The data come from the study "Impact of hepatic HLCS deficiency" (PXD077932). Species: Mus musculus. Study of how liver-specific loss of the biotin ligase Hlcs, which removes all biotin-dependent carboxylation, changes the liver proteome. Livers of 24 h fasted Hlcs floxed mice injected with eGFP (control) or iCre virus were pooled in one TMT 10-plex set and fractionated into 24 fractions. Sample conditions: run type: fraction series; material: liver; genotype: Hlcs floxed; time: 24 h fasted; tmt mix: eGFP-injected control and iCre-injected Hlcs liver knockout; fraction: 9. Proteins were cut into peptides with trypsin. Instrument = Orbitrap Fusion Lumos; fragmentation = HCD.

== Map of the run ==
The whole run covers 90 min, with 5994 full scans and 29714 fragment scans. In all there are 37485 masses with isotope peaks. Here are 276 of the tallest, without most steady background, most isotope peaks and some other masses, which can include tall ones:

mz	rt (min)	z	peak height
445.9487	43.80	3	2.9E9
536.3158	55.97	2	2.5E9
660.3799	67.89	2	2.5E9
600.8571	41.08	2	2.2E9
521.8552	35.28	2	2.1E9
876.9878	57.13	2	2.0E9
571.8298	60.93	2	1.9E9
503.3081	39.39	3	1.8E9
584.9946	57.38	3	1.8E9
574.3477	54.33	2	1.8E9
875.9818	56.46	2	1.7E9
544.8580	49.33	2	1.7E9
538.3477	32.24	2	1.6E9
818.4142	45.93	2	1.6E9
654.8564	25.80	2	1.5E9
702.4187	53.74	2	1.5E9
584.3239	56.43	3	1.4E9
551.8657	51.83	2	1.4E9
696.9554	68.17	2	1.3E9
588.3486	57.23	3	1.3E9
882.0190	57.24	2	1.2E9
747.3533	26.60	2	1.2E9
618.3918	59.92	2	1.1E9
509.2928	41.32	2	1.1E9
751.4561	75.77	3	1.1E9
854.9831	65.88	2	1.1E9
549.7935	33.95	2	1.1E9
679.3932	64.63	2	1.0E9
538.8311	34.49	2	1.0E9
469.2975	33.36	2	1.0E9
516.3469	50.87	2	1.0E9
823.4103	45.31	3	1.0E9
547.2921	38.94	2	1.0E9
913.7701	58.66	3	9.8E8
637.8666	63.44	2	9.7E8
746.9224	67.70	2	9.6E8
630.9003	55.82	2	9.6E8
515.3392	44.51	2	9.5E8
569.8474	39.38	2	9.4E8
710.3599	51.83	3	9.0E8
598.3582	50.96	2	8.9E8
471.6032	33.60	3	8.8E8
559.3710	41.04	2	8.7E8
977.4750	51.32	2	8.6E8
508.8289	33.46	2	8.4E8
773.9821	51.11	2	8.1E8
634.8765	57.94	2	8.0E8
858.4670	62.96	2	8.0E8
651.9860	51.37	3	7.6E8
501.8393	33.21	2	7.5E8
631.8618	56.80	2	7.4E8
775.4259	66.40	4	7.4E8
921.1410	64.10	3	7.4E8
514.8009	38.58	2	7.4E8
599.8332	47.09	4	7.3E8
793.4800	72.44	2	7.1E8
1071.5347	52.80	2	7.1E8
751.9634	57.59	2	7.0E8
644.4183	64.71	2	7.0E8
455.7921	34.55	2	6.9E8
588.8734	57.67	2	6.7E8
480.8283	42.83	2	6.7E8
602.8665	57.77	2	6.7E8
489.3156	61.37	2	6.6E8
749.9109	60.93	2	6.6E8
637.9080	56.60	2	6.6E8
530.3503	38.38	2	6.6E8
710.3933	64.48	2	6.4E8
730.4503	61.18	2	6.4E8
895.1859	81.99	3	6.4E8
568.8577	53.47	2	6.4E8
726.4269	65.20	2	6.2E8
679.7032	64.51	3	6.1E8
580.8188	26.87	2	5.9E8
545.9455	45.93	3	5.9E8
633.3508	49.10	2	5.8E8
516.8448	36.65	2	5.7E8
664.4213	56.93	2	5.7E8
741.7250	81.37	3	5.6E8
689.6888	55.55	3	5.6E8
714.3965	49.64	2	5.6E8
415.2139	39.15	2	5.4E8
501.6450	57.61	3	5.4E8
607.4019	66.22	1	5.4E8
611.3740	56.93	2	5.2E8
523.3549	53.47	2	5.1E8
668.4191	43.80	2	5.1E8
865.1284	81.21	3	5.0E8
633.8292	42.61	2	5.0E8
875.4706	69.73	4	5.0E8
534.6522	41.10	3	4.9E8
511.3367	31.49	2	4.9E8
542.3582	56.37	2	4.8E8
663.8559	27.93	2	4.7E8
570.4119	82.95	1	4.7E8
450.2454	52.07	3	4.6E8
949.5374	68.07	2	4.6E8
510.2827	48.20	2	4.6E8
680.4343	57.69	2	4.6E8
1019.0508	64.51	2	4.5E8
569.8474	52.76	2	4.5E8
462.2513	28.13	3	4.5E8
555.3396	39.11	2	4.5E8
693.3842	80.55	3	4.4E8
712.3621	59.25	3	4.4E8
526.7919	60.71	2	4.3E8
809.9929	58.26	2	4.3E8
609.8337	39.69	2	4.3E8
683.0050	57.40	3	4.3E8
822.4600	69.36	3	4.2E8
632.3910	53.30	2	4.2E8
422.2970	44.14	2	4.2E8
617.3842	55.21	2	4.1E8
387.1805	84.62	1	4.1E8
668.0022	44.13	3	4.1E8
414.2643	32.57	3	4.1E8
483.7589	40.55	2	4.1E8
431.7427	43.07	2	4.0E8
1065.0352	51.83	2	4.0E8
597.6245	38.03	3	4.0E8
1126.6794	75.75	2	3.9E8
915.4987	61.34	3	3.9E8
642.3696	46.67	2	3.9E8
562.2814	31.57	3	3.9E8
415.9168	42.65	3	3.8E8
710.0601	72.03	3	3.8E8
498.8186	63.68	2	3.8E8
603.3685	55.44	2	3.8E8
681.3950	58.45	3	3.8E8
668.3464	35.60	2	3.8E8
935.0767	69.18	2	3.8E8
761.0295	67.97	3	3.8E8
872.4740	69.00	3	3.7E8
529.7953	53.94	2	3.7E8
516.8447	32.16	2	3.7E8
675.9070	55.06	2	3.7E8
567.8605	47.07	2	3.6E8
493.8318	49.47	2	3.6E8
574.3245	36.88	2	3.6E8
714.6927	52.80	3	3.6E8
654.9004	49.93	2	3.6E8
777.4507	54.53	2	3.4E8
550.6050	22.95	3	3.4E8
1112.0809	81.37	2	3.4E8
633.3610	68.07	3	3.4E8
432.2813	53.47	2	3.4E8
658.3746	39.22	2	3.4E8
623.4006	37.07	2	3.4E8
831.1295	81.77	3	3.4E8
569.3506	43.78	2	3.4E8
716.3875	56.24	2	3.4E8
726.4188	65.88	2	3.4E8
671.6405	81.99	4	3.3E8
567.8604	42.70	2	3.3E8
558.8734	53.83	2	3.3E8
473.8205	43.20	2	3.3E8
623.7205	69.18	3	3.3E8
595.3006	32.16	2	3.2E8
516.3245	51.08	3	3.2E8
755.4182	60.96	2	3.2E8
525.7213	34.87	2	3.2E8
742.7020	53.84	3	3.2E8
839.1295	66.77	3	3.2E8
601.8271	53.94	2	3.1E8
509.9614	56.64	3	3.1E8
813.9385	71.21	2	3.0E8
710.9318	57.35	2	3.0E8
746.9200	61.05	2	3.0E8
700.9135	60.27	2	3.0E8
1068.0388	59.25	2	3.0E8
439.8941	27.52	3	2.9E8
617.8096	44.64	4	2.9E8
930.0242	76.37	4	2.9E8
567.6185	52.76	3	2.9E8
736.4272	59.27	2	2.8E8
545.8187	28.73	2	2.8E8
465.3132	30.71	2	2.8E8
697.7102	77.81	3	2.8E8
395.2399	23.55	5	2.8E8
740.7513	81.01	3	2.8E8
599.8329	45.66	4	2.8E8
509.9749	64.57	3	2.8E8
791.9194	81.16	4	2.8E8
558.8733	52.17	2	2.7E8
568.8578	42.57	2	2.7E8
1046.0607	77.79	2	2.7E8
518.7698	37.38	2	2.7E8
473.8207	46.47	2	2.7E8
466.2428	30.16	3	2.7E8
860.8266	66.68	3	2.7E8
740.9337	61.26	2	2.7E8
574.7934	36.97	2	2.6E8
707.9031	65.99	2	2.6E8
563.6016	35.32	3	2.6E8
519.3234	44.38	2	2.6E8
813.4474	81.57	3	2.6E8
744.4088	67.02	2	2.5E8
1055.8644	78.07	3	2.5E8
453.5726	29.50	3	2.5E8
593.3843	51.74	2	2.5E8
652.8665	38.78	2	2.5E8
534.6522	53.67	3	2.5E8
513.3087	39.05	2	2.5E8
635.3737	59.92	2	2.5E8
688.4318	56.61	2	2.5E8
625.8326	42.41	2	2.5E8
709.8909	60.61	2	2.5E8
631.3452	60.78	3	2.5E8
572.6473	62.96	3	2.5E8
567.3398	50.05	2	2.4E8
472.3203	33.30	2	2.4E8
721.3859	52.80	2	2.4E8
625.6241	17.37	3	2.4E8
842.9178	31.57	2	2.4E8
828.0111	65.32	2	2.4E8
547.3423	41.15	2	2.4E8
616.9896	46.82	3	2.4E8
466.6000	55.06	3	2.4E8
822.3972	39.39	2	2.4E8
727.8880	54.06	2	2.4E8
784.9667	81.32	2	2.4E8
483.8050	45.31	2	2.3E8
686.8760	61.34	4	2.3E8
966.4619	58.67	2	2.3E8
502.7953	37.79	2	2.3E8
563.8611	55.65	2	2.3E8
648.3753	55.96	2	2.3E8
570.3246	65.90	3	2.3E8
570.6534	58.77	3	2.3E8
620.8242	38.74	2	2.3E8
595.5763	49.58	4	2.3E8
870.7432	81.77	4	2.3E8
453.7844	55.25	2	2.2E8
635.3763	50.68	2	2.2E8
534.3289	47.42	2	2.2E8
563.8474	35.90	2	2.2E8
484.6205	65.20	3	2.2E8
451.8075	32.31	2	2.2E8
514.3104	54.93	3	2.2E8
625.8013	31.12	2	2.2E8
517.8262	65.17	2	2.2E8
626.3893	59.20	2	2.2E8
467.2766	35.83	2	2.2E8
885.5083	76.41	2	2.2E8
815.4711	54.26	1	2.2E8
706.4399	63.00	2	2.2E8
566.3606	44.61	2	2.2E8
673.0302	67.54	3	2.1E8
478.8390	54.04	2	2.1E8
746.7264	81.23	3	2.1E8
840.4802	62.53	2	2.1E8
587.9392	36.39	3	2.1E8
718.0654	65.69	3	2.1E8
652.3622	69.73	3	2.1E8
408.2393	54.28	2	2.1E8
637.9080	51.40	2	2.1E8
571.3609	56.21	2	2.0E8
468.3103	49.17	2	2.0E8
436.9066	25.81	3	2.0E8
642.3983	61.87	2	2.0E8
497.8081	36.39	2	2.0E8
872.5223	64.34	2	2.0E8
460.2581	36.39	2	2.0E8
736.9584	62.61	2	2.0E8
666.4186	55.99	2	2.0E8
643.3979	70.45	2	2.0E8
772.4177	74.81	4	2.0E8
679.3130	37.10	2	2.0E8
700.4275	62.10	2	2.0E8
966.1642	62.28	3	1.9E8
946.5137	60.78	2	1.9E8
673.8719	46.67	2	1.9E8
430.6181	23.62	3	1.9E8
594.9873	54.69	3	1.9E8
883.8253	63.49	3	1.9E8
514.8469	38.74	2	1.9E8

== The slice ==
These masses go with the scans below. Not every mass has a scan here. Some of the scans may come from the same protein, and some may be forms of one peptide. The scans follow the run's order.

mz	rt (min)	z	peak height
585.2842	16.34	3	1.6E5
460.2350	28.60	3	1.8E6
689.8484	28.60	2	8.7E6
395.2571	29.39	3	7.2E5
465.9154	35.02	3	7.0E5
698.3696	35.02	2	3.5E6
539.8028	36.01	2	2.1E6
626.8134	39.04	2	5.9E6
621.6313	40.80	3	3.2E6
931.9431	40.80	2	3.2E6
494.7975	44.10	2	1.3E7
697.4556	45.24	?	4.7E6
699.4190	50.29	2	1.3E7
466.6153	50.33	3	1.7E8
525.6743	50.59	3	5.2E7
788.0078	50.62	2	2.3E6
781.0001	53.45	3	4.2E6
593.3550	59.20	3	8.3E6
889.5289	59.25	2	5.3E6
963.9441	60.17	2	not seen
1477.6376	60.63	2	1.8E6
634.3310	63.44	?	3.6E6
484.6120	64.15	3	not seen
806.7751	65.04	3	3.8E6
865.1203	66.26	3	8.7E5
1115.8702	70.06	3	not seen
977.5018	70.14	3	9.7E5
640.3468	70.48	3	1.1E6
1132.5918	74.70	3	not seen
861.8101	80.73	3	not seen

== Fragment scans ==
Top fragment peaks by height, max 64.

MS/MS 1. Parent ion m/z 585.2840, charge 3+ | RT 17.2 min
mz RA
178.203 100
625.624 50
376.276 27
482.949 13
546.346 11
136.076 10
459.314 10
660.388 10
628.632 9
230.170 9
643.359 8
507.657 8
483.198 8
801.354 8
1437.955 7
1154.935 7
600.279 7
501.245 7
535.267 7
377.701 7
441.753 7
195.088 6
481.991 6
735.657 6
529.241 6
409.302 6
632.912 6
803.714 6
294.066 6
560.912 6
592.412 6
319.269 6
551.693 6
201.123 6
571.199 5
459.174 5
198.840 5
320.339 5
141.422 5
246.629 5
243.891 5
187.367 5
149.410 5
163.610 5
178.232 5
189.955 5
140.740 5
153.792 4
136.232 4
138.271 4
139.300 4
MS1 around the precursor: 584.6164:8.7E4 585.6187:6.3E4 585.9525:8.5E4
Peptide matches: unassigned

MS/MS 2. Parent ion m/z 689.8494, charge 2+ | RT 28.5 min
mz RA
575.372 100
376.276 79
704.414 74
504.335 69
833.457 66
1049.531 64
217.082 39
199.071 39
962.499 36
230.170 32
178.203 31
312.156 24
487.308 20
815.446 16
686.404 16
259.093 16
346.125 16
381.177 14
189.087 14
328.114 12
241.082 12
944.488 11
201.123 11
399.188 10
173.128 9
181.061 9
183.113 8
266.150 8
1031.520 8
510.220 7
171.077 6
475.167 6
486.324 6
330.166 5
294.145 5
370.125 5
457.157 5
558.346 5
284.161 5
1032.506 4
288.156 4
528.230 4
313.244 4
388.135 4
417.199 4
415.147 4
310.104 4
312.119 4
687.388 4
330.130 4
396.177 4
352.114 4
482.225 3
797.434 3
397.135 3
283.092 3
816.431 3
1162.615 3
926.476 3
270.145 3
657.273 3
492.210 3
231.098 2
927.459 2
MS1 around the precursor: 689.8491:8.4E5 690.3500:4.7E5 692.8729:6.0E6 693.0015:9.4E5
Peptide matches: {"ESLSEEEAQK[TMT6plex]": "99%"}
Assigned peaks: {"173.128": "internal SL-CO", "183.113": "internal SL-H2O", "189.087": "a2", "199.071": "b2-H2O", "201.123": "internal SL", "217.082": "b2", "230.170": "whole tag", "231.098": "internal EE-CO", "241.082": "internal EE-H2O", "259.093": "internal EE", "270.145": "internal SLS-H2O", "288.156": "internal SLS", "312.119": "internal EEA-H2O", "312.156": "b3-H2O", "328.114": "internal SEE-H2O", "330.130": "internal EEA", "330.166": "b3", "346.125": "internal SEE", "370.125": "internal EEE-H2O", "376.276": "y1", "388.135": "internal EEE", "399.188": "b4-H2O", "417.199": "b4", "475.167": "internal SEEE", "486.324": "y2-H2O", "487.308": "y2-NH3", "504.335": "y2", "528.230": "b5-H2O", "558.346": "y3-NH3", "575.372": "y3", "657.273": "b6-H2O", "686.404": "y4-H2O", "687.388": "y4-NH3", "704.414": "y4", "815.446": "y5-H2O", "816.431": "y5-NH3", "833.457": "y5", "944.488": "y6-H2O", "962.499": "y6", "1031.520": "y7-H2O", "1032.506": "y7-NH3", "1049.531": "y7", "1162.615": "y8"}

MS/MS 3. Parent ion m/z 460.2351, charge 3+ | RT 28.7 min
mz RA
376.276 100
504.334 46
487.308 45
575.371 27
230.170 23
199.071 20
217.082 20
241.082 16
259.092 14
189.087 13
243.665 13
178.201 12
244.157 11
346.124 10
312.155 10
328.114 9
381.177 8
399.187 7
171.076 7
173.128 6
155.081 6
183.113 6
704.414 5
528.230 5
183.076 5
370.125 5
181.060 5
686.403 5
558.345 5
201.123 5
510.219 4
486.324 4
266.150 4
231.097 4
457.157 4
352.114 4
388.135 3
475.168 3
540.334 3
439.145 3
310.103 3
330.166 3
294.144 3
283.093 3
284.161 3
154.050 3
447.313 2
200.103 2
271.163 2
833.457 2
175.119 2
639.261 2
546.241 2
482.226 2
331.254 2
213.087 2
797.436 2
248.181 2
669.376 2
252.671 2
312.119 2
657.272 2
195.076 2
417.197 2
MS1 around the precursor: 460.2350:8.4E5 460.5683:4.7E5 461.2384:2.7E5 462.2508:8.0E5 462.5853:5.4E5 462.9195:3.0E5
Same neutral mass as scan 2, at another charge and at about the same time. The peaks in common include scan 2's b2, b3, b4, y1, y2, y3, y4 and y5.
Peptide matches: {"ESLSEEEAQK[TMT6plex]": "99%"}
Assigned peaks: {"173.128": "internal SL-CO", "183.113": "internal SL-H2O", "189.087": "a2", "199.071": "b2-H2O", "200.103": "internal AQ", "201.123": "internal SL", "217.082": "b2", "230.170": "whole tag", "231.097": "internal EE-CO", "241.082": "internal EE-H2O", "244.157": "y2-NH3^2", "252.671": "y2^2", "259.092": "internal EE", "312.155": "b3-H2O", "328.114": "internal SEE-H2O", "330.166": "b3", "346.124": "internal SEE", "370.125": "internal EEE-H2O", "376.276": "y1", "388.135": "internal EEE", "399.187": "b4-H2O", "417.197": "b4", "475.168": "internal SEEE", "486.324": "y2-H2O", "487.308": "y2-NH3", "504.334": "y2", "528.230": "b5-H2O", "546.241": "b5", "558.345": "y3-NH3", "575.371": "y3", "657.272": "b6-H2O", "686.403": "y4-H2O", "704.414": "y4", "833.457": "y5"}

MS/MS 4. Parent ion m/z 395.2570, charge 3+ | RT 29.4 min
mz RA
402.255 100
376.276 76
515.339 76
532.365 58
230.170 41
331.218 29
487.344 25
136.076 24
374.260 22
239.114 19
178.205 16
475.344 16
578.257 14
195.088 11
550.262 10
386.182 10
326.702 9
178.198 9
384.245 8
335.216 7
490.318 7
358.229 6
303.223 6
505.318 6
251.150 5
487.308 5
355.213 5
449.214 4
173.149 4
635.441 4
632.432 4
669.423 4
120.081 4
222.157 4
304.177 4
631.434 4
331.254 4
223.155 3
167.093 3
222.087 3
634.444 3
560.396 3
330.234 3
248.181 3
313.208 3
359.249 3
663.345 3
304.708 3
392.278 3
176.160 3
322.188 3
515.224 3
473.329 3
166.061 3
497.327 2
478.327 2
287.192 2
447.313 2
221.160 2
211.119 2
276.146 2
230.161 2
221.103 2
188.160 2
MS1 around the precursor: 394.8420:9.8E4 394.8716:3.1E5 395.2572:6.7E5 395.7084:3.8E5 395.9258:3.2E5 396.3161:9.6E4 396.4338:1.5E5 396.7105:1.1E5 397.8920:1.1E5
Peptide matches: {"[TMT6plex]-TALHGVK[TMT6plex]": "99%"}
Assigned peaks: {"167.093": "internal HG-CO", "195.088": "internal HG", "223.155": "internal LH-CO", "230.170": "whole tag", "251.150": "internal LH", "303.223": "a1", "322.188": "internal ALH", "326.702": "b4^2", "331.218": "b1", "335.216": "y4^2", "355.213": "b5^2", "359.249": "y1-NH3", "374.260": "a2", "376.276": "y1", "384.245": "b2-H2O", "402.255": "b2", "475.344": "y2", "487.344": "a3", "497.327": "b3-H2O", "515.339": "b3", "532.365": "y3", "669.423": "y4"}

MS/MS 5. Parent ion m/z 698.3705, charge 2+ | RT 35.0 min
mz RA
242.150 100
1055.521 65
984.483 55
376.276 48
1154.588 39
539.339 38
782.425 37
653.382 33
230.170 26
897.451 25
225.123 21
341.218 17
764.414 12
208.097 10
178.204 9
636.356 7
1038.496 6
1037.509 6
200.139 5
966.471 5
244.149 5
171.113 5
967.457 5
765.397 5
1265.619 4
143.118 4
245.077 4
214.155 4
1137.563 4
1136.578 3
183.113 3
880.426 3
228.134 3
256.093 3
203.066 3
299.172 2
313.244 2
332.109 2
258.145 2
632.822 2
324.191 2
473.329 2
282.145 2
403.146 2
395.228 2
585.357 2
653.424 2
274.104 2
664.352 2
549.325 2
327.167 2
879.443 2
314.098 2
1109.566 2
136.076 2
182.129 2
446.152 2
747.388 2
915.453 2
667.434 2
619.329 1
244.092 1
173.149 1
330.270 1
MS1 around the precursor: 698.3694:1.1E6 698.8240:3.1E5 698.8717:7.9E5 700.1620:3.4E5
Peptide matches: {"LQVASDENYK[TMT6plex]": "99%"}
Assigned peaks: {"136.076": "Y immonium", "143.118": "internal VA-CO", "171.113": "internal VA", "200.139": "internal QV-CO", "203.066": "internal SD", "214.155": "a2", "225.123": "b2-NH3", "228.134": "internal QV", "230.170": "whole tag", "242.150": "b2", "244.092": "internal EN", "245.077": "internal DE", "256.093": "internal ASD-H2O", "258.145": "internal VAS", "274.104": "internal ASD", "299.172": "internal QVA", "314.098": "internal SDE-H2O", "324.191": "b3-NH3", "332.109": "internal SDE", "341.218": "b3", "376.276": "y1", "395.228": "b4-NH3", "403.146": "internal ASDE", "446.152": "internal SDEN", "539.339": "y2", "632.822": "y9-H2O^2", "636.356": "y3-NH3", "653.382": "y3", "764.414": "y4-H2O", "765.397": "y4-NH3", "782.425": "y4", "879.443": "y5-H2O", "880.426": "y5-NH3", "897.451": "y5", "966.471": "y6-H2O", "967.457": "y6-NH3", "984.483": "y6", "1037.509": "y7-H2O", "1038.496": "y7-NH3", "1055.521": "y7", "1136.578": "y8-H2O", "1137.563": "y8-NH3", "1154.588": "y8", "1265.619": "y9-NH3"}

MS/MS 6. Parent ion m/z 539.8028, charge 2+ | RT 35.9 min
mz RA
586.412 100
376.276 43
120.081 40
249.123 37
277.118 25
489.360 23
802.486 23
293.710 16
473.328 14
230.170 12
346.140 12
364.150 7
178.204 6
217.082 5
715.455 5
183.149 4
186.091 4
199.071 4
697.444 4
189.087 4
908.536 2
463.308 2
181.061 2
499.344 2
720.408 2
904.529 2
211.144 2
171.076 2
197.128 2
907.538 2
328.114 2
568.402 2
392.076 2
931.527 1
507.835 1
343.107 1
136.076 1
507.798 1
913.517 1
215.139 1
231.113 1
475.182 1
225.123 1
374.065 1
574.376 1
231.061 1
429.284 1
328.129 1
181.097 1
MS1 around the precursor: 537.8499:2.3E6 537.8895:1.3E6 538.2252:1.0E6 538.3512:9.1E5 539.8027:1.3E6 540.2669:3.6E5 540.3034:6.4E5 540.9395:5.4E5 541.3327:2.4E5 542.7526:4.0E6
Peptide matches: {"FESEPLK[TMT6plex]": "99%"}
Assigned peaks: {"120.081": "F immonium", "183.149": "internal PL-CO", "189.087": "internal ES-CO", "199.071": "internal ES-H2O", "211.144": "internal PL", "217.082": "internal ES", "230.170": "whole tag", "249.123": "a2", "277.118": "b2", "346.140": "b3-H2O", "364.150": "b3", "376.276": "y1", "475.182": "b4-H2O", "489.360": "y2", "568.402": "y3-H2O", "586.412": "y3", "697.444": "y4-H2O", "715.455": "y4", "802.486": "y5", "913.517": "y6-H2O", "931.527": "y6"}

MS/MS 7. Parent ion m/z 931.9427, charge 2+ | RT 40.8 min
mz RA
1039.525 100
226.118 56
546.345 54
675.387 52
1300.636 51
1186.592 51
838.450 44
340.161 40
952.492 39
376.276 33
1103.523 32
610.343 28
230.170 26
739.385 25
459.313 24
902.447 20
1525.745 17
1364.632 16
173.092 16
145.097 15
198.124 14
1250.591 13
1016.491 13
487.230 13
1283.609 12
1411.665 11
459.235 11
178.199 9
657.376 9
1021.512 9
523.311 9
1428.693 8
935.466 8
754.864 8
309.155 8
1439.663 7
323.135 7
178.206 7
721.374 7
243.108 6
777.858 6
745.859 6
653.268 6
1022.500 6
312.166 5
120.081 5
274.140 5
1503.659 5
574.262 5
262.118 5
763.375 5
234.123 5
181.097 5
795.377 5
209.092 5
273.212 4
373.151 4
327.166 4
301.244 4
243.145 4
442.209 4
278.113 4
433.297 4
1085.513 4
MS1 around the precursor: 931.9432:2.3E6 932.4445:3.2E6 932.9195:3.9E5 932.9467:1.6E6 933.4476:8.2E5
Peptide matches: {"TATPQNFSNYESM[Oxidation]K[TMT6plex]": "99%"}
Assigned peaks: {"120.081": "F immonium", "145.097": "a2", "173.092": "b2", "230.170": "whole tag", "274.140": "b3", "309.155": "internal TPQ-H2O", "327.166": "internal TPQ", "340.161": "internal PQN", "376.276": "y1", "459.313": "y2-CH4SO", "487.230": "internal PQNF", "523.311": "y2", "546.345": "y3-CH4SO", "574.262": "internal PQNFS", "610.343": "y3", "675.387": "y4-CH4SO", "721.374": "y4-H2O", "739.385": "y4", "763.375": "y11-CH4SO^2", "795.377": "y11^2", "838.450": "y5-CH4SO", "902.447": "y5", "952.492": "y6-CH4SO", "1016.491": "y6", "1039.525": "y7-CH4SO", "1085.513": "y7-H2O", "1103.523": "y7", "1186.592": "y8-CH4SO", "1250.591": "y8", "1300.636": "y9-CH4SO", "1364.632": "y9", "1428.693": "y10-CH4SO", "1525.745": "y11-CH4SO"}

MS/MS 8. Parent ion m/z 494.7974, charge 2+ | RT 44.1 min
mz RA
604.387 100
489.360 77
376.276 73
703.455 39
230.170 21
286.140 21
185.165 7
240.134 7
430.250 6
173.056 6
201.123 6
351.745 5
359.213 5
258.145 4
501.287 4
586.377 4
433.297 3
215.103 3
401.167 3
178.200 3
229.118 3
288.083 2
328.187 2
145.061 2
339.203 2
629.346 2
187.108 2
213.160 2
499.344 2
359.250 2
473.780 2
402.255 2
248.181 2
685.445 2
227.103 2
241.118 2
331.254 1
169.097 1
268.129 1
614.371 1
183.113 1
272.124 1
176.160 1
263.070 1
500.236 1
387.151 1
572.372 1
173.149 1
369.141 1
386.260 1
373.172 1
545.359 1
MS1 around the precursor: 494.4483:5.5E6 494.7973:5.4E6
Peptide matches: {"GDIVDIK[TMT6plex]": "98%"}
Assigned peaks: {"145.061": "a2", "173.056": "b2", "185.165": "internal IV-CO", "187.108": "internal VD-CO", "201.123": "internal DI-CO", "213.160": "internal IV", "215.103": "internal VD", "229.118": "internal DI", "230.170": "whole tag", "258.145": "a3", "268.129": "b3-H2O", "286.140": "b3", "328.187": "internal DIV", "359.250": "y1-NH3", "376.276": "y1", "489.360": "y2", "500.236": "b5", "586.377": "y3-H2O", "604.387": "y3", "685.445": "y4-H2O", "703.455": "y4"}

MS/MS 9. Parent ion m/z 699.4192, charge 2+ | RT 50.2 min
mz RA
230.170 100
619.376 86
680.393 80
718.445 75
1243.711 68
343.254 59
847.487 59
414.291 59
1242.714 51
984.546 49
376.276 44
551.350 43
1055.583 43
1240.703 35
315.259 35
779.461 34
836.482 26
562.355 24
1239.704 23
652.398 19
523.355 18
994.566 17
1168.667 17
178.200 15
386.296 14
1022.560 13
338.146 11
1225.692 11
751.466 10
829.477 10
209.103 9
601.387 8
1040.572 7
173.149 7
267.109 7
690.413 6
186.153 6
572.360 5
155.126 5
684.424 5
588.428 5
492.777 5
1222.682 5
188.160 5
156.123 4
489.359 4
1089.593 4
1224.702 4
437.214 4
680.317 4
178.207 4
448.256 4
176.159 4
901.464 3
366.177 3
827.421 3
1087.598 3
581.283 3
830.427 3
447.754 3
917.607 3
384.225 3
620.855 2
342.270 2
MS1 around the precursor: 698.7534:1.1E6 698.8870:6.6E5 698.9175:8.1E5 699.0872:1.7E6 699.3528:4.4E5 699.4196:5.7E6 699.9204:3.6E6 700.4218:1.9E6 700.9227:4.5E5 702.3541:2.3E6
Peptide matches: {"[TMT6plex]-LAHEVGWK[TMT6plex]": "99%"}
Assigned peaks: {"209.103": "internal AH", "230.170": "whole tag", "267.109": "internal HE", "315.259": "a1", "338.146": "internal AHE", "343.254": "b1", "366.177": "internal HEV", "376.276": "y1", "386.296": "a2", "414.291": "b2", "437.214": "internal AHEV", "492.777": "y6^2", "523.355": "a3", "551.350": "b3", "562.355": "y2", "619.376": "y3", "652.398": "a4", "680.393": "b4", "690.413": "precursor-H2O^2", "718.445": "y4", "751.466": "a5", "779.461": "b5", "829.477": "y5-H2O", "836.482": "b6", "847.487": "y5", "984.546": "y6", "994.566": "a7", "1022.560": "b7", "1055.583": "y7"}

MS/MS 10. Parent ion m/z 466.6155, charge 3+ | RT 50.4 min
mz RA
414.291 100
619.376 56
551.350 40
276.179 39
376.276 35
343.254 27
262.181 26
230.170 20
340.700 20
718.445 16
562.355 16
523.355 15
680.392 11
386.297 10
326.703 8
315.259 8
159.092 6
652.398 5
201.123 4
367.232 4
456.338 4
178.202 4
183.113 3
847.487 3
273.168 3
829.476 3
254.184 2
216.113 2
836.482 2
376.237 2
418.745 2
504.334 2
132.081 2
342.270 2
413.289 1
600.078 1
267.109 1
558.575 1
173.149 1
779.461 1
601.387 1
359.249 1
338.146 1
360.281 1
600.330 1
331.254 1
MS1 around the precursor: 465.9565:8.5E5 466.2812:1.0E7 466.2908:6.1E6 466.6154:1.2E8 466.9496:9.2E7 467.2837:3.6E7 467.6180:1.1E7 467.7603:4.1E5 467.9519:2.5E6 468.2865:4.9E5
Same neutral mass as scan 9, in a different charge state and at about the same time. The peaks in common include that scan's b4, b5, b6, y1, y2, y3, y4 and y5.
Peptide matches: {"[TMT6plex]-LAHEVGWK[TMT6plex]": "99%"}
Assigned peaks: {"159.092": "W immonium", "230.170": "whole tag", "267.109": "internal HE", "273.168": "y2-NH3^2", "276.179": "b3^2", "315.259": "a1", "338.146": "internal AHE", "340.700": "b4^2", "343.254": "b1", "359.249": "y1-NH3", "376.276": "y1", "386.297": "a2", "414.291": "b2", "418.745": "b6^2", "523.355": "a3", "551.350": "b3", "562.355": "y2", "619.376": "y3", "652.398": "a4", "680.392": "b4", "718.445": "y4", "779.461": "b5", "829.476": "y5-H2O", "836.482": "b6", "847.487": "y5"}

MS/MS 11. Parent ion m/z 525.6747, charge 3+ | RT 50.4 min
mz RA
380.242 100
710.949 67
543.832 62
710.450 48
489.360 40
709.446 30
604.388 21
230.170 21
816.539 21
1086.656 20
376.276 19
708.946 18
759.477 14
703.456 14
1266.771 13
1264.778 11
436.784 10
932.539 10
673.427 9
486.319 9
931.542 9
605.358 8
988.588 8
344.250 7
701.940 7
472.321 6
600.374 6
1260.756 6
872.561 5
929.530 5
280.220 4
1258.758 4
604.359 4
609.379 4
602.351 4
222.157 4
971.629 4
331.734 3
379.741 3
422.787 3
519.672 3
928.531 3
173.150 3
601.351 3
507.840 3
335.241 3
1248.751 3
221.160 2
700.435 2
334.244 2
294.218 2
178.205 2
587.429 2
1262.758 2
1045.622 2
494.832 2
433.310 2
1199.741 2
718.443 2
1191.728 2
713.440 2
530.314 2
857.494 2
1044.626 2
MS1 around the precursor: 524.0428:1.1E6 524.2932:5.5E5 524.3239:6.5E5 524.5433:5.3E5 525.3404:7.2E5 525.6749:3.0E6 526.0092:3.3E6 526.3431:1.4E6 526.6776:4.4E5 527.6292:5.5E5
Relative to scan 8, the neutral mass is about 586.42 Da heavier. Shared peaks include scan 8's y1, y2, y3 and y4. Shifted by that mass: that scan's b2 to 759.477 (b3 here), b3 to 872.561 (b4 here), b5 to 1086.656 (b6 here).
Peptide matches: {"[TMT6plex]-K[TMT6plex]GDIVDIK[TMT6plex]": "99%"}
Assigned peaks: {"230.170": "whole tag", "294.218": "b1^2", "376.276": "y1", "380.242": "b3^2", "436.784": "b4^2", "486.319": "b5^2", "489.360": "y2", "519.672": "precursor-H2O^3", "543.832": "b6^2", "587.429": "b1", "600.374": "b7^2", "604.388": "y3", "703.456": "y4", "759.477": "b3", "816.539": "y5", "872.561": "b4", "971.629": "b5", "988.588": "y7", "1086.656": "b6", "1199.741": "b7"}

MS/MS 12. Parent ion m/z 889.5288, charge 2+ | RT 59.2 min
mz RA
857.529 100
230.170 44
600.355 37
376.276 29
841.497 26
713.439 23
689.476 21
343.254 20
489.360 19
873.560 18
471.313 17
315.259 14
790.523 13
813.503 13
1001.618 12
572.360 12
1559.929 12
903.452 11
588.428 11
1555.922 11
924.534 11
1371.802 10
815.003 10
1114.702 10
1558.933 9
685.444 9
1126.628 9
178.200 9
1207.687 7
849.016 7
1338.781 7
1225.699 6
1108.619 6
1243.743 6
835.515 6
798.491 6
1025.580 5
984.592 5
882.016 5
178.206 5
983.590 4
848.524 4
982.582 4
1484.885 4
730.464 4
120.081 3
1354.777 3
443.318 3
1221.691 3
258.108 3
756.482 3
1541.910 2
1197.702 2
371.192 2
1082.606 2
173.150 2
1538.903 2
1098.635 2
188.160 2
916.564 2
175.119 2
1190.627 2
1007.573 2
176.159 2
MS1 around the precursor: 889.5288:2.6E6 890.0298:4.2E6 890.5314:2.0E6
Peptide matches: {"[TMT6plex]-IQELQM[Oxidation]TTVLK[TMT6plex]": "99%"}
Assigned peaks: {"230.170": "whole tag", "315.259": "a1", "343.254": "b1", "371.192": "internal QEL", "376.276": "y1", "443.318": "a2", "471.313": "b2", "489.360": "y2", "572.360": "a3", "588.428": "y3", "600.355": "b3", "685.444": "a4", "689.476": "y4", "713.439": "b4", "790.523": "y5", "813.503": "a5", "841.497": "b5", "857.529": "precursor-CH4SO^2", "873.560": "y6-CH4SO", "924.534": "b6-CH4SO", "1001.618": "y7-CH4SO", "1025.580": "b7-CH4SO", "1114.702": "y8-CH4SO", "1126.628": "b8-CH4SO", "1190.627": "b8", "1225.699": "b9-CH4SO", "1243.743": "y9-CH4SO", "1338.781": "b10-CH4SO", "1371.802": "y10-CH4SO"}

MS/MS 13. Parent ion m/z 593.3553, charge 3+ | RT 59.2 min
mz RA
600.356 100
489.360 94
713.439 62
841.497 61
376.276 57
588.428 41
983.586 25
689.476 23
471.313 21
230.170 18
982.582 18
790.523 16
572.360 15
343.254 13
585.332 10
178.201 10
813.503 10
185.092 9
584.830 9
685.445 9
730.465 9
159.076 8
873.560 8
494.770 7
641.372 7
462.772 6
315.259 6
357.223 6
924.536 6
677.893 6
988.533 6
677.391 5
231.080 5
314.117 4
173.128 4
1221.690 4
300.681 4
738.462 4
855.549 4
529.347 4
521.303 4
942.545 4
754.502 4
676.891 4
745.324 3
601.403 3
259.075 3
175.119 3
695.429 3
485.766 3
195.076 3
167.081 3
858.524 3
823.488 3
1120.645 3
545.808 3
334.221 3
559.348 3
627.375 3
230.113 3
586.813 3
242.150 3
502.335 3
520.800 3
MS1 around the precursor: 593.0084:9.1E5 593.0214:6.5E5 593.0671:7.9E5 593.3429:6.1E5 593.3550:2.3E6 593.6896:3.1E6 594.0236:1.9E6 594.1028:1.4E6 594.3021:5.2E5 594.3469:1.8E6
Same neutral mass as scan 12, in a different charge state and at about the same time. Shared peaks include scan 12's b3, b4, b5, y1, y2, y3, y4 and y5.
Peptide matches: {"[TMT6plex]-IQELQM[Oxidation]TTVLK[TMT6plex]": "99%"}
Assigned peaks: {"230.170": "whole tag", "242.150": "internal LQ", "315.259": "a1", "343.254": "b1", "376.276": "y1", "471.313": "b2", "489.360": "y2", "572.360": "a3", "588.428": "y3", "600.356": "b3", "685.445": "a4", "689.476": "y4", "695.429": "b4-H2O", "713.439": "b4", "790.523": "y5", "813.503": "a5", "823.488": "b5-H2O", "841.497": "b5", "873.560": "y6-CH4SO", "924.536": "b6-CH4SO", "988.533": "b6"}

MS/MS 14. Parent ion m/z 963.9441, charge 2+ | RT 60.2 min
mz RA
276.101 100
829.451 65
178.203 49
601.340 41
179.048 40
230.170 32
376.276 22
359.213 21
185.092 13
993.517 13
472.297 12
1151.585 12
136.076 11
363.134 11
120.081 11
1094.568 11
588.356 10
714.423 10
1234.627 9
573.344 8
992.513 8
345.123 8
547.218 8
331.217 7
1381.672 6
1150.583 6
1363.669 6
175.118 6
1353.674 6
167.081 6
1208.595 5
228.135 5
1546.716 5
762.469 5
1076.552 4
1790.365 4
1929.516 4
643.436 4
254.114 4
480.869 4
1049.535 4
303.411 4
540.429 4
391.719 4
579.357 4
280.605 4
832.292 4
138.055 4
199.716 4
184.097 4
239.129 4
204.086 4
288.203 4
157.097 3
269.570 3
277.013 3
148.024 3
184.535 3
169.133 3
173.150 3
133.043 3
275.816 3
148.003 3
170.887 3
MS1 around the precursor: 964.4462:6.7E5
Peptide matches: {"[TMT6plex]-EIEIDYTGTEPSSPC[Carbamidomethyl]": "98%"}
Assigned peaks: {"133.043": "C(cam) immonium", "136.076": "Y immonium", "157.097": "internal PS-CO", "167.081": "internal PS-H2O", "179.048": "y1", "185.092": "internal PS", "230.170": "whole tag", "276.101": "y2", "331.217": "a1", "345.123": "y3-H2O", "359.213": "b1", "363.134": "y3", "472.297": "b2", "547.218": "y5", "573.344": "a3", "601.340": "b3", "714.423": "b4", "829.451": "b5", "992.513": "b6", "1150.583": "b8"}

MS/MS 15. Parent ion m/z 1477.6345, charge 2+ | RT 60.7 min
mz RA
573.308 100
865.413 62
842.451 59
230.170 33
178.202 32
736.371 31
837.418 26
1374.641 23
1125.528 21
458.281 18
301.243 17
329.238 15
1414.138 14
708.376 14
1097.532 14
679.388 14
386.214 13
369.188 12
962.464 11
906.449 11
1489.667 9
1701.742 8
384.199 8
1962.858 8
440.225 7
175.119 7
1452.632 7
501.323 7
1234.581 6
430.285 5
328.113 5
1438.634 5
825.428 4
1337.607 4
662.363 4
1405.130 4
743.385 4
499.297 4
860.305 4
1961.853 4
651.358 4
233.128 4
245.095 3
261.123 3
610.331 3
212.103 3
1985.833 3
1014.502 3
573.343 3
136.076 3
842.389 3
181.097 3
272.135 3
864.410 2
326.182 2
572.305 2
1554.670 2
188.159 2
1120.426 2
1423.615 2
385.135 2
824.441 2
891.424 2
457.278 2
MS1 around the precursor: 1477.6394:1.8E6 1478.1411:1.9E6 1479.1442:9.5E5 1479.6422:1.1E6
Peptide matches: {"[TMT6plex]-VEDYEPYPDDGM[Oxidation]GYGDYPM[Oxidation]LPNR": "99%"}
Assigned peaks: {"136.076": "Y immonium", "175.119": "y1", "212.103": "internal PN", "230.170": "whole tag", "233.128": "internal PY-CO", "245.095": "internal PM[Oxidation]", "261.123": "internal PY", "272.135": "y2-NH3", "301.243": "a1", "328.113": "internal PDD", "329.238": "b1", "369.188": "y3-NH3", "385.135": "internal PDDG", "386.214": "y3", "430.285": "a2", "458.281": "b2", "499.297": "y4", "573.308": "b3", "679.388": "y6-CH4SO", "708.376": "a4", "736.371": "b4", "743.385": "y6", "837.418": "a5", "842.451": "y7-CH4SO", "865.413": "b5", "906.449": "y7", "962.464": "b6", "1014.502": "y9-CH4SO", "1097.532": "a7", "1125.528": "b7", "1234.581": "y11-CH4SO", "1337.607": "b9", "1438.634": "y13-CH4SO", "1452.632": "b10"}

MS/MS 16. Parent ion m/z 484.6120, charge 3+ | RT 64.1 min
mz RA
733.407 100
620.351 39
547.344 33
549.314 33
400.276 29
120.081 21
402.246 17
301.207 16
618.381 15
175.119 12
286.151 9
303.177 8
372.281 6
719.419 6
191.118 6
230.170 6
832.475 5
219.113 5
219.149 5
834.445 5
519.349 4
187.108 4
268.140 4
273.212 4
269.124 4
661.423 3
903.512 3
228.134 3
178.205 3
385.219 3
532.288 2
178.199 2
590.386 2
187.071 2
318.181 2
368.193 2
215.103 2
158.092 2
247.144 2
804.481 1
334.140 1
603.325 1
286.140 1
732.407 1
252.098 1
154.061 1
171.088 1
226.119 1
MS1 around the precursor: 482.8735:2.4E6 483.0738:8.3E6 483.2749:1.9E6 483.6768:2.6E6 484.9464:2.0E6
Peptide matches: {"[TMT6plex]-AVFADVAFVQR": "99%"}
Assigned peaks: {"120.081": "F immonium", "158.092": "y1-NH3", "175.119": "y1", "187.071": "internal AD", "187.108": "internal DV-CO", "191.118": "internal FA-CO", "215.103": "internal DV", "219.113": "internal FA", "219.149": "internal VF-CO", "228.134": "internal VQ", "230.170": "whole tag", "247.144": "internal VF", "273.212": "a1", "286.140": "internal ADV", "286.151": "y2-NH3", "301.207": "b1", "303.177": "y2", "318.181": "internal VFA", "334.140": "internal FAD", "372.281": "a2", "385.219": "y3-NH3", "400.276": "b2", "402.246": "y3", "519.349": "a3", "532.288": "y4-NH3", "547.344": "b3", "549.314": "y4", "590.386": "a4", "603.325": "y5-NH3", "618.381": "b4", "620.351": "y5", "719.419": "y6", "733.407": "b5", "804.481": "a6", "832.475": "b6", "834.445": "y7", "903.512": "b7"}

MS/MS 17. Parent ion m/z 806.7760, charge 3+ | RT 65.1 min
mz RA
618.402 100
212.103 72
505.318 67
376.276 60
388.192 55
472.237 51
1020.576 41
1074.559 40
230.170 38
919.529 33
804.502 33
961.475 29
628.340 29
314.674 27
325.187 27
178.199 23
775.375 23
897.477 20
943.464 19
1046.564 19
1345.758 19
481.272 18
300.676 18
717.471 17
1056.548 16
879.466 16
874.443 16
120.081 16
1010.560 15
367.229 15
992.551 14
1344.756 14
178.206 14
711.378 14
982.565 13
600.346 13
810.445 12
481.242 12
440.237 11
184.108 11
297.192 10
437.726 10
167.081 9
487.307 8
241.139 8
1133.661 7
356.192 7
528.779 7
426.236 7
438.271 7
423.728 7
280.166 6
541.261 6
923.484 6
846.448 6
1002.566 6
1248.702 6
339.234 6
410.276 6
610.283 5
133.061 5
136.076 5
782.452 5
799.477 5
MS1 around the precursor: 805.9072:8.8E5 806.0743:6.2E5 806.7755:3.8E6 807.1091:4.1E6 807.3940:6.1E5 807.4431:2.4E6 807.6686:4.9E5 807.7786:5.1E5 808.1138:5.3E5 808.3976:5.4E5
Peptide matches: {"[TMT6plex]-HNFM[Oxidation]VSLPNITDSVIEK[TMT6plex]": "99%"}
Assigned peaks: {"120.081": "F immonium", "184.108": "internal PN-CO", "212.103": "internal PN", "230.170": "whole tag", "241.139": "b2^2", "314.674": "b3^2", "325.187": "internal LPN", "339.234": "a1", "367.229": "b1", "376.276": "y1", "388.192": "b4^2", "426.236": "internal PNIT", "437.726": "b5^2", "438.271": "internal LPNI", "472.237": "b6-H2O^2", "481.242": "b6^2", "481.272": "b2", "487.307": "y2-H2O", "505.318": "y2", "528.779": "b7-H2O^2", "541.261": "internal PNITD", "600.346": "a3", "618.402": "y3", "628.340": "b3", "711.378": "b4-CH4SO", "717.471": "y4", "775.375": "b4", "804.502": "y5", "810.445": "b5-CH4SO", "846.448": "a5", "874.443": "b5", "897.477": "b6-CH4SO", "919.529": "y6", "943.464": "b6-H2O", "961.475": "b6", "1002.566": "y7-H2O", "1010.560": "b7-CH4SO", "1020.576": "y7", "1046.564": "a7", "1056.548": "b7-H2O", "1074.559": "b7", "1133.661": "y8", "1344.756": "y10", "1345.758": "y10 13C"}

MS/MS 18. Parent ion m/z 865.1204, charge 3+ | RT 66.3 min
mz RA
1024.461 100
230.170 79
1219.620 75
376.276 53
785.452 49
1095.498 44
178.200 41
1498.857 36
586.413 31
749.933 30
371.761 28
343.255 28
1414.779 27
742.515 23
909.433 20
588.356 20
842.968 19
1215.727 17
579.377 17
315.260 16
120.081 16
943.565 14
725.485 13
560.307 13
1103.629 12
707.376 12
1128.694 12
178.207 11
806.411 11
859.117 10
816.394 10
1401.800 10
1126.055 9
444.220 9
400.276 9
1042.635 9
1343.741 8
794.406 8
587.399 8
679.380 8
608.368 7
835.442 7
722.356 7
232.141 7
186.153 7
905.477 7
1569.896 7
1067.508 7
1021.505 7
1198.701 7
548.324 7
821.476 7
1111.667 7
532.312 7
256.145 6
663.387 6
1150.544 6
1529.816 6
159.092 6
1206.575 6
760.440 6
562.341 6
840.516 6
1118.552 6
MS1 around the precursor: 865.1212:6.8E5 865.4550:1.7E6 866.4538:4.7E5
Peptide matches: {"[TMT6plex]-LGC[Carbamidomethyl]FSDDAPWSGTLDRPLK[TMT6plex]": "99%"}
Assigned peaks: {"120.081": "F immonium", "159.092": "W immonium", "230.170": "whole tag", "315.260": "a1", "343.255": "b1", "371.761": "y4^2", "376.276": "y1", "400.276": "b2", "532.312": "a3", "560.307": "b3", "586.413": "y3", "608.368": "y9^2", "679.380": "a4", "707.376": "b4", "725.485": "y4-NH3", "742.515": "y4", "749.933": "y11^2", "785.452": "y12^2", "794.406": "b5", "840.516": "y5-NH3", "842.968": "y13^2", "859.117": "precursor-H2O^3", "909.433": "b6", "1024.461": "b7", "1067.508": "a8", "1095.498": "b8", "1111.667": "y8-NH3", "1126.055": "y18^2", "1128.694": "y8", "1198.701": "y9-NH3", "1215.727": "y9", "1401.800": "y10", "1498.857": "y11", "1569.896": "y12"}

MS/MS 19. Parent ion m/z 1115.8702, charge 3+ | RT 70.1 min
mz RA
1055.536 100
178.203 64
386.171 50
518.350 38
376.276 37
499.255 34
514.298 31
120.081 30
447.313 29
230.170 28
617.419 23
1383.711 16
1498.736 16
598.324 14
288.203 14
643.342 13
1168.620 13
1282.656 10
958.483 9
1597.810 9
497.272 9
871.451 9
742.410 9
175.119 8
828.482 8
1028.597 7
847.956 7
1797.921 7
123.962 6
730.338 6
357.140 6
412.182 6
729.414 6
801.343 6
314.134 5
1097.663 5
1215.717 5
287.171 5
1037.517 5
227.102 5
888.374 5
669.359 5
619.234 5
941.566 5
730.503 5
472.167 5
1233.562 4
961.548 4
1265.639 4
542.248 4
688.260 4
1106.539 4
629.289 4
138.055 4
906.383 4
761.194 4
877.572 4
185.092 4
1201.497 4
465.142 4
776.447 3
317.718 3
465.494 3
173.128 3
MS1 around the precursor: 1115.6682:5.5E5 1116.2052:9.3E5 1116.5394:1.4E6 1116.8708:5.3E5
Peptide matches: {"SGGINAETPSGDDFSLSLVDTNLPSEVEPELR": "99%"}
Assigned peaks: {"120.081": "F immonium", "175.119": "y1", "185.092": "internal PS", "227.102": "internal EP", "288.203": "y2", "314.134": "internal PSE", "357.140": "internal PSGD", "412.182": "b5-NH3", "472.167": "internal PSGDD", "497.272": "y4-NH3", "514.298": "y4", "542.248": "internal PSEVE", "619.234": "internal PSGDDF", "629.289": "b7", "643.342": "y5", "730.338": "b8", "742.410": "y6", "871.451": "y7", "958.483": "y8", "1037.517": "y9-H2O", "1055.536": "y9", "1168.620": "y10", "1201.497": "b13", "1265.639": "y11-NH3", "1282.656": "y11", "1383.711": "y12", "1498.736": "y13", "1597.810": "y14", "1797.921": "y16"}

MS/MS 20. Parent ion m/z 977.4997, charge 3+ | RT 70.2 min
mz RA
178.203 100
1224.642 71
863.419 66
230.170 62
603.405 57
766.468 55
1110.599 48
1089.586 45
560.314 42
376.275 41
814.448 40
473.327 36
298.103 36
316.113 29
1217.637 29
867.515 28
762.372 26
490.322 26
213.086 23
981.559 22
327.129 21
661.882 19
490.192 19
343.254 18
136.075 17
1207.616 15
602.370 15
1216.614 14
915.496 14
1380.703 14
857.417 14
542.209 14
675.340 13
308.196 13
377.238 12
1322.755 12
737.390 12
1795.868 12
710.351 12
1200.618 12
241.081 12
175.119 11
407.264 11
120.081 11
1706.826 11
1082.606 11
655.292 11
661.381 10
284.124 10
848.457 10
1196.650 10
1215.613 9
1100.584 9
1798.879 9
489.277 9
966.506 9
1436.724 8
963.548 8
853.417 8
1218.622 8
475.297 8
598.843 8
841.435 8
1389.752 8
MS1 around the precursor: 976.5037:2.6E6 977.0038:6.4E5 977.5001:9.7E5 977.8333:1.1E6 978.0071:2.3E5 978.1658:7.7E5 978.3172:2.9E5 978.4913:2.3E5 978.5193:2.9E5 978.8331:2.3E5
Peptide matches: {"[TMT6plex]-FLLYTNENPDNYQLITSDASNIR": "99%"}
Assigned peaks: {"120.081": "F immonium", "136.075": "Y immonium", "175.119": "y1", "213.086": "internal PD", "230.170": "whole tag", "327.129": "internal NPD", "377.238": "b1", "489.277": "y4", "490.192": "internal PDNY", "490.322": "b2", "560.314": "y5", "603.405": "b3", "675.340": "y6", "762.372": "y7", "766.468": "b4", "863.419": "y8", "867.515": "b5", "963.548": "b6-H2O", "981.559": "b6", "1082.606": "a7", "1089.586": "y10", "1110.599": "b7", "1196.650": "a8", "1200.618": "y11-NH3", "1207.616": "b8-NH3", "1217.637": "y11", "1224.642": "b8", "1380.703": "y12", "1436.724": "b10", "1706.826": "y15"}

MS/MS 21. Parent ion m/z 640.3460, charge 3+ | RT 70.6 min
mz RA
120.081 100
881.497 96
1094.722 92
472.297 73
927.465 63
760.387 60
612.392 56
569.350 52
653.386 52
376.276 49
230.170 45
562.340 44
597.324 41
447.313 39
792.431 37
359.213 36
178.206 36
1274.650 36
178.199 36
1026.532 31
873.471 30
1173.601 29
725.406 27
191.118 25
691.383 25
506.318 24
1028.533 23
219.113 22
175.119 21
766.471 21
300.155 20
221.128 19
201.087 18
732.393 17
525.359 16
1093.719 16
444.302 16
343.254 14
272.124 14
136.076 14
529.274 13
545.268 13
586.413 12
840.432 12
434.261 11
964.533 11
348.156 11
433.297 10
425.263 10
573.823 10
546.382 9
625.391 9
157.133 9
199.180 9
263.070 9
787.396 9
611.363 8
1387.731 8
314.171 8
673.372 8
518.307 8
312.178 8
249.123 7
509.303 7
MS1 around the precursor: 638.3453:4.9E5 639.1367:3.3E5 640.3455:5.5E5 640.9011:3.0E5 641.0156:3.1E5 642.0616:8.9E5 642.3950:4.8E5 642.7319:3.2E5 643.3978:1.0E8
Peptide matches: {"[TMT6plex]-LYFLDM[Oxidation]VTEDAK[TMT6plex]": "99%"}
Assigned peaks: {"120.081": "F immonium", "136.076": "Y immonium", "230.170": "whole tag", "343.254": "b1", "376.276": "y1", "447.313": "y2", "506.318": "b2", "562.340": "y3", "625.391": "a3", "653.386": "b3", "673.372": "y4-H2O", "691.383": "y4", "766.471": "b4", "792.431": "y5", "881.497": "b5", "964.533": "b6-CH4SO", "1028.533": "b6"}

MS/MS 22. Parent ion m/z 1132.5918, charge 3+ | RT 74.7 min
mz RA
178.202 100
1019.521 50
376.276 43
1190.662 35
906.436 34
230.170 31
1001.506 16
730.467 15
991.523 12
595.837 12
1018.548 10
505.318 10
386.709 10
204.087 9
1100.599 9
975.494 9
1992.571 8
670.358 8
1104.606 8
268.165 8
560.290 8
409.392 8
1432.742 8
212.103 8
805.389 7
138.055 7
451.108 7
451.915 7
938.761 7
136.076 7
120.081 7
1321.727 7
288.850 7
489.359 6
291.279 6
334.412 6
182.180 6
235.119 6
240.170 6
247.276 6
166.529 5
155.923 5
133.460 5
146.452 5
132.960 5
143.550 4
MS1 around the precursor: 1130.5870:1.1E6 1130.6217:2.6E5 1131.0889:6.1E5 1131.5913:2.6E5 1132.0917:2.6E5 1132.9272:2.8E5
Peptide matches: {"HPNIPNVVFWDLPGIGSTNFPPNTYLEK[TMT6plex]": "90%"}
Assigned peaks: {"120.081": "F immonium", "136.076": "Y immonium", "230.170": "whole tag", "235.119": "b2", "268.165": "internal LPG", "376.276": "y1", "386.709": "b7^2", "505.318": "y2", "595.837": "y8^2", "1018.548": "b9", "1190.662": "y8", "1432.742": "b12"}

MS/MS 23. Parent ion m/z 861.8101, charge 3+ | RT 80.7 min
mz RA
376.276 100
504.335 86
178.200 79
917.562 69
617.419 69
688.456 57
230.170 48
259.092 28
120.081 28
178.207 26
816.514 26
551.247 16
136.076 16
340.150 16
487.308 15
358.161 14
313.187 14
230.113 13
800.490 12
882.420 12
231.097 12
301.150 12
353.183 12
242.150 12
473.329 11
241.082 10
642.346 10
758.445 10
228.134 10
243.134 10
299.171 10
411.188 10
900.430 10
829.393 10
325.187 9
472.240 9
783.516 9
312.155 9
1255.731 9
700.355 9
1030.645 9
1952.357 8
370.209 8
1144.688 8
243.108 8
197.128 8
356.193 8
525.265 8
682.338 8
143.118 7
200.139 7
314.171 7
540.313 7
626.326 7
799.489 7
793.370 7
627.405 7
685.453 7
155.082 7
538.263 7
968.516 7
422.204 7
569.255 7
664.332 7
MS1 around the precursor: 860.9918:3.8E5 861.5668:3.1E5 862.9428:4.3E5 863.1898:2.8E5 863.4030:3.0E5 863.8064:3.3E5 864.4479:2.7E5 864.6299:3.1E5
Peptide matches: {"EEVAGTLEAVQAIQNITQALQK[TMT6plex]": "99%"}
Assigned peaks: {"200.139": "internal VQ-CO", "228.134": "internal VQ", "230.113": "internal TQ", "230.170": "whole tag", "231.097": "a2", "241.082": "b2-H2O", "242.150": "internal IQ", "243.108": "internal QN", "243.134": "internal LE", "259.092": "b2", "299.171": "internal AVQ", "301.150": "internal TQA", "313.187": "internal QAI", "314.171": "internal LEA", "340.150": "b3-H2O", "356.193": "internal IQN", "358.161": "b3", "370.209": "internal AVQA", "376.276": "y1", "411.188": "b4-H2O", "487.308": "y2-NH3", "504.335": "y2", "569.255": "b6-H2O", "617.419": "y3", "682.338": "b7-H2O", "688.456": "y4", "700.355": "b7", "799.489": "y5-NH3", "816.514": "y5", "829.393": "b8", "882.420": "b9-H2O", "900.430": "b9", "917.562": "y6", "1030.645": "y7", "1144.688": "y8", "1255.731": "y9-NH3"}

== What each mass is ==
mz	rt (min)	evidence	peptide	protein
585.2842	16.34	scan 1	unknown	-
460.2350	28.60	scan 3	ESLSEEEAQK[TMT6plex]	Srrt
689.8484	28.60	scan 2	ESLSEEEAQK[TMT6plex]	Srrt
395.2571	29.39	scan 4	[TMT6plex]-TALHGVK[TMT6plex]	Acin1
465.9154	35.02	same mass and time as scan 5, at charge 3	LQVASDENYK[TMT6plex]	Sptan1
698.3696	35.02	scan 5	LQVASDENYK[TMT6plex]	Sptan1
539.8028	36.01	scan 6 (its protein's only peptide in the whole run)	FESEPLK[TMT6plex]	Pyroxd2 (rests on one peptide)
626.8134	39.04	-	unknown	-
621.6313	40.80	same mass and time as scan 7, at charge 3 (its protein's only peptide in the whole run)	TATPQNFSNYESM[Oxidation]K[TMT6plex]	Acsm3 (rests on one peptide)
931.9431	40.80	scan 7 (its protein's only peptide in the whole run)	TATPQNFSNYESM[Oxidation]K[TMT6plex]	Acsm3 (rests on one peptide)
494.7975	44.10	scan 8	GDIVDIK[TMT6plex]	Rpl21
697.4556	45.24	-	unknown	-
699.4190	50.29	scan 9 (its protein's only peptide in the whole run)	[TMT6plex]-LAHEVGWK[TMT6plex]	Rpl13a (rests on one peptide)
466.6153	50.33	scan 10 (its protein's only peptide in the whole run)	[TMT6plex]-LAHEVGWK[TMT6plex]	Rpl13a (rests on one peptide)
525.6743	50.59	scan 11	[TMT6plex]-K[TMT6plex]GDIVDIK[TMT6plex]	Rpl21
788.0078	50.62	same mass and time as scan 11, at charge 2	[TMT6plex]-K[TMT6plex]GDIVDIK[TMT6plex]	Rpl21
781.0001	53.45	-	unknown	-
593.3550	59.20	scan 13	[TMT6plex]-IQELQM[Oxidation]TTVLK[TMT6plex]	Thnsl2
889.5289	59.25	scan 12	[TMT6plex]-IQELQM[Oxidation]TTVLK[TMT6plex]	Thnsl2
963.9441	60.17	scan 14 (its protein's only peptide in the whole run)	[TMT6plex]-EIEIDYTGTEPSSPC[Carbamidomethyl]	Tmem30a (rests on one peptide)
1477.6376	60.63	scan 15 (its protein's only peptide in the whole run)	[TMT6plex]-VEDYEPYPDDGM[Oxidation]GYGDYPM[Oxidation]LPNR	Ndufb8 (rests on one peptide)
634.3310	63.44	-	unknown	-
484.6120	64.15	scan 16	[TMT6plex]-AVFADVAFVQR	Thnsl2
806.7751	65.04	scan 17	[TMT6plex]-HNFM[Oxidation]VSLPNITDSVIEK[TMT6plex]	Iigp1
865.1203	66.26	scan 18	[TMT6plex]-LGC[Carbamidomethyl]FSDDAPWSGTLDRPLK[TMT6plex]	Pnlip
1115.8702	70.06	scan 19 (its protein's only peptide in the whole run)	SGGINAETPSGDDFSLSLVDTNLPSEVEPELR	Protein Njmu-R1 (Q9CYI0) (rests on one peptide)
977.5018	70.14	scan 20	[TMT6plex]-FLLYTNENPDNYQLITSDASNIR	Pnlip
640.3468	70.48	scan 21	[TMT6plex]-LYFLDM[Oxidation]VTEDAK[TMT6plex]	a variant or close relative of Iigp1
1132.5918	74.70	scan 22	HPNIPNVVFWDLPGIGSTNFPPNTYLEK[TMT6plex]	Iigp1
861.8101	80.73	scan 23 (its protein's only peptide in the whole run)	EEVAGTLEAVQAIQNITQALQK[TMT6plex]	Fcho2 (rests on one peptide)

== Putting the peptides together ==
- Scans 8 and 11: 2 peptides of Large ribosomal subunit protein eL21 (Rpl21, O09167). These scans cover residues 36-43 of its 160 residues.
- Scans 12, 13 and 16: 2 peptides of Threonine synthase-like 2 (Thnsl2, Q80W22). These scans cover residues 173-183 and 204-214 of its 483 residues.
- Scans 17, 21 and 22: 3 peptides of Interferon-inducible GTPase 1 (Iigp1, Q9QZ85) or of its close relatives.
- Scans 18 and 20: 2 peptides of Pancreatic triacylglycerol lipase (Pnlip, Q6P8U6). These scans cover residues 24-42 and 55-77 of its 465 residues.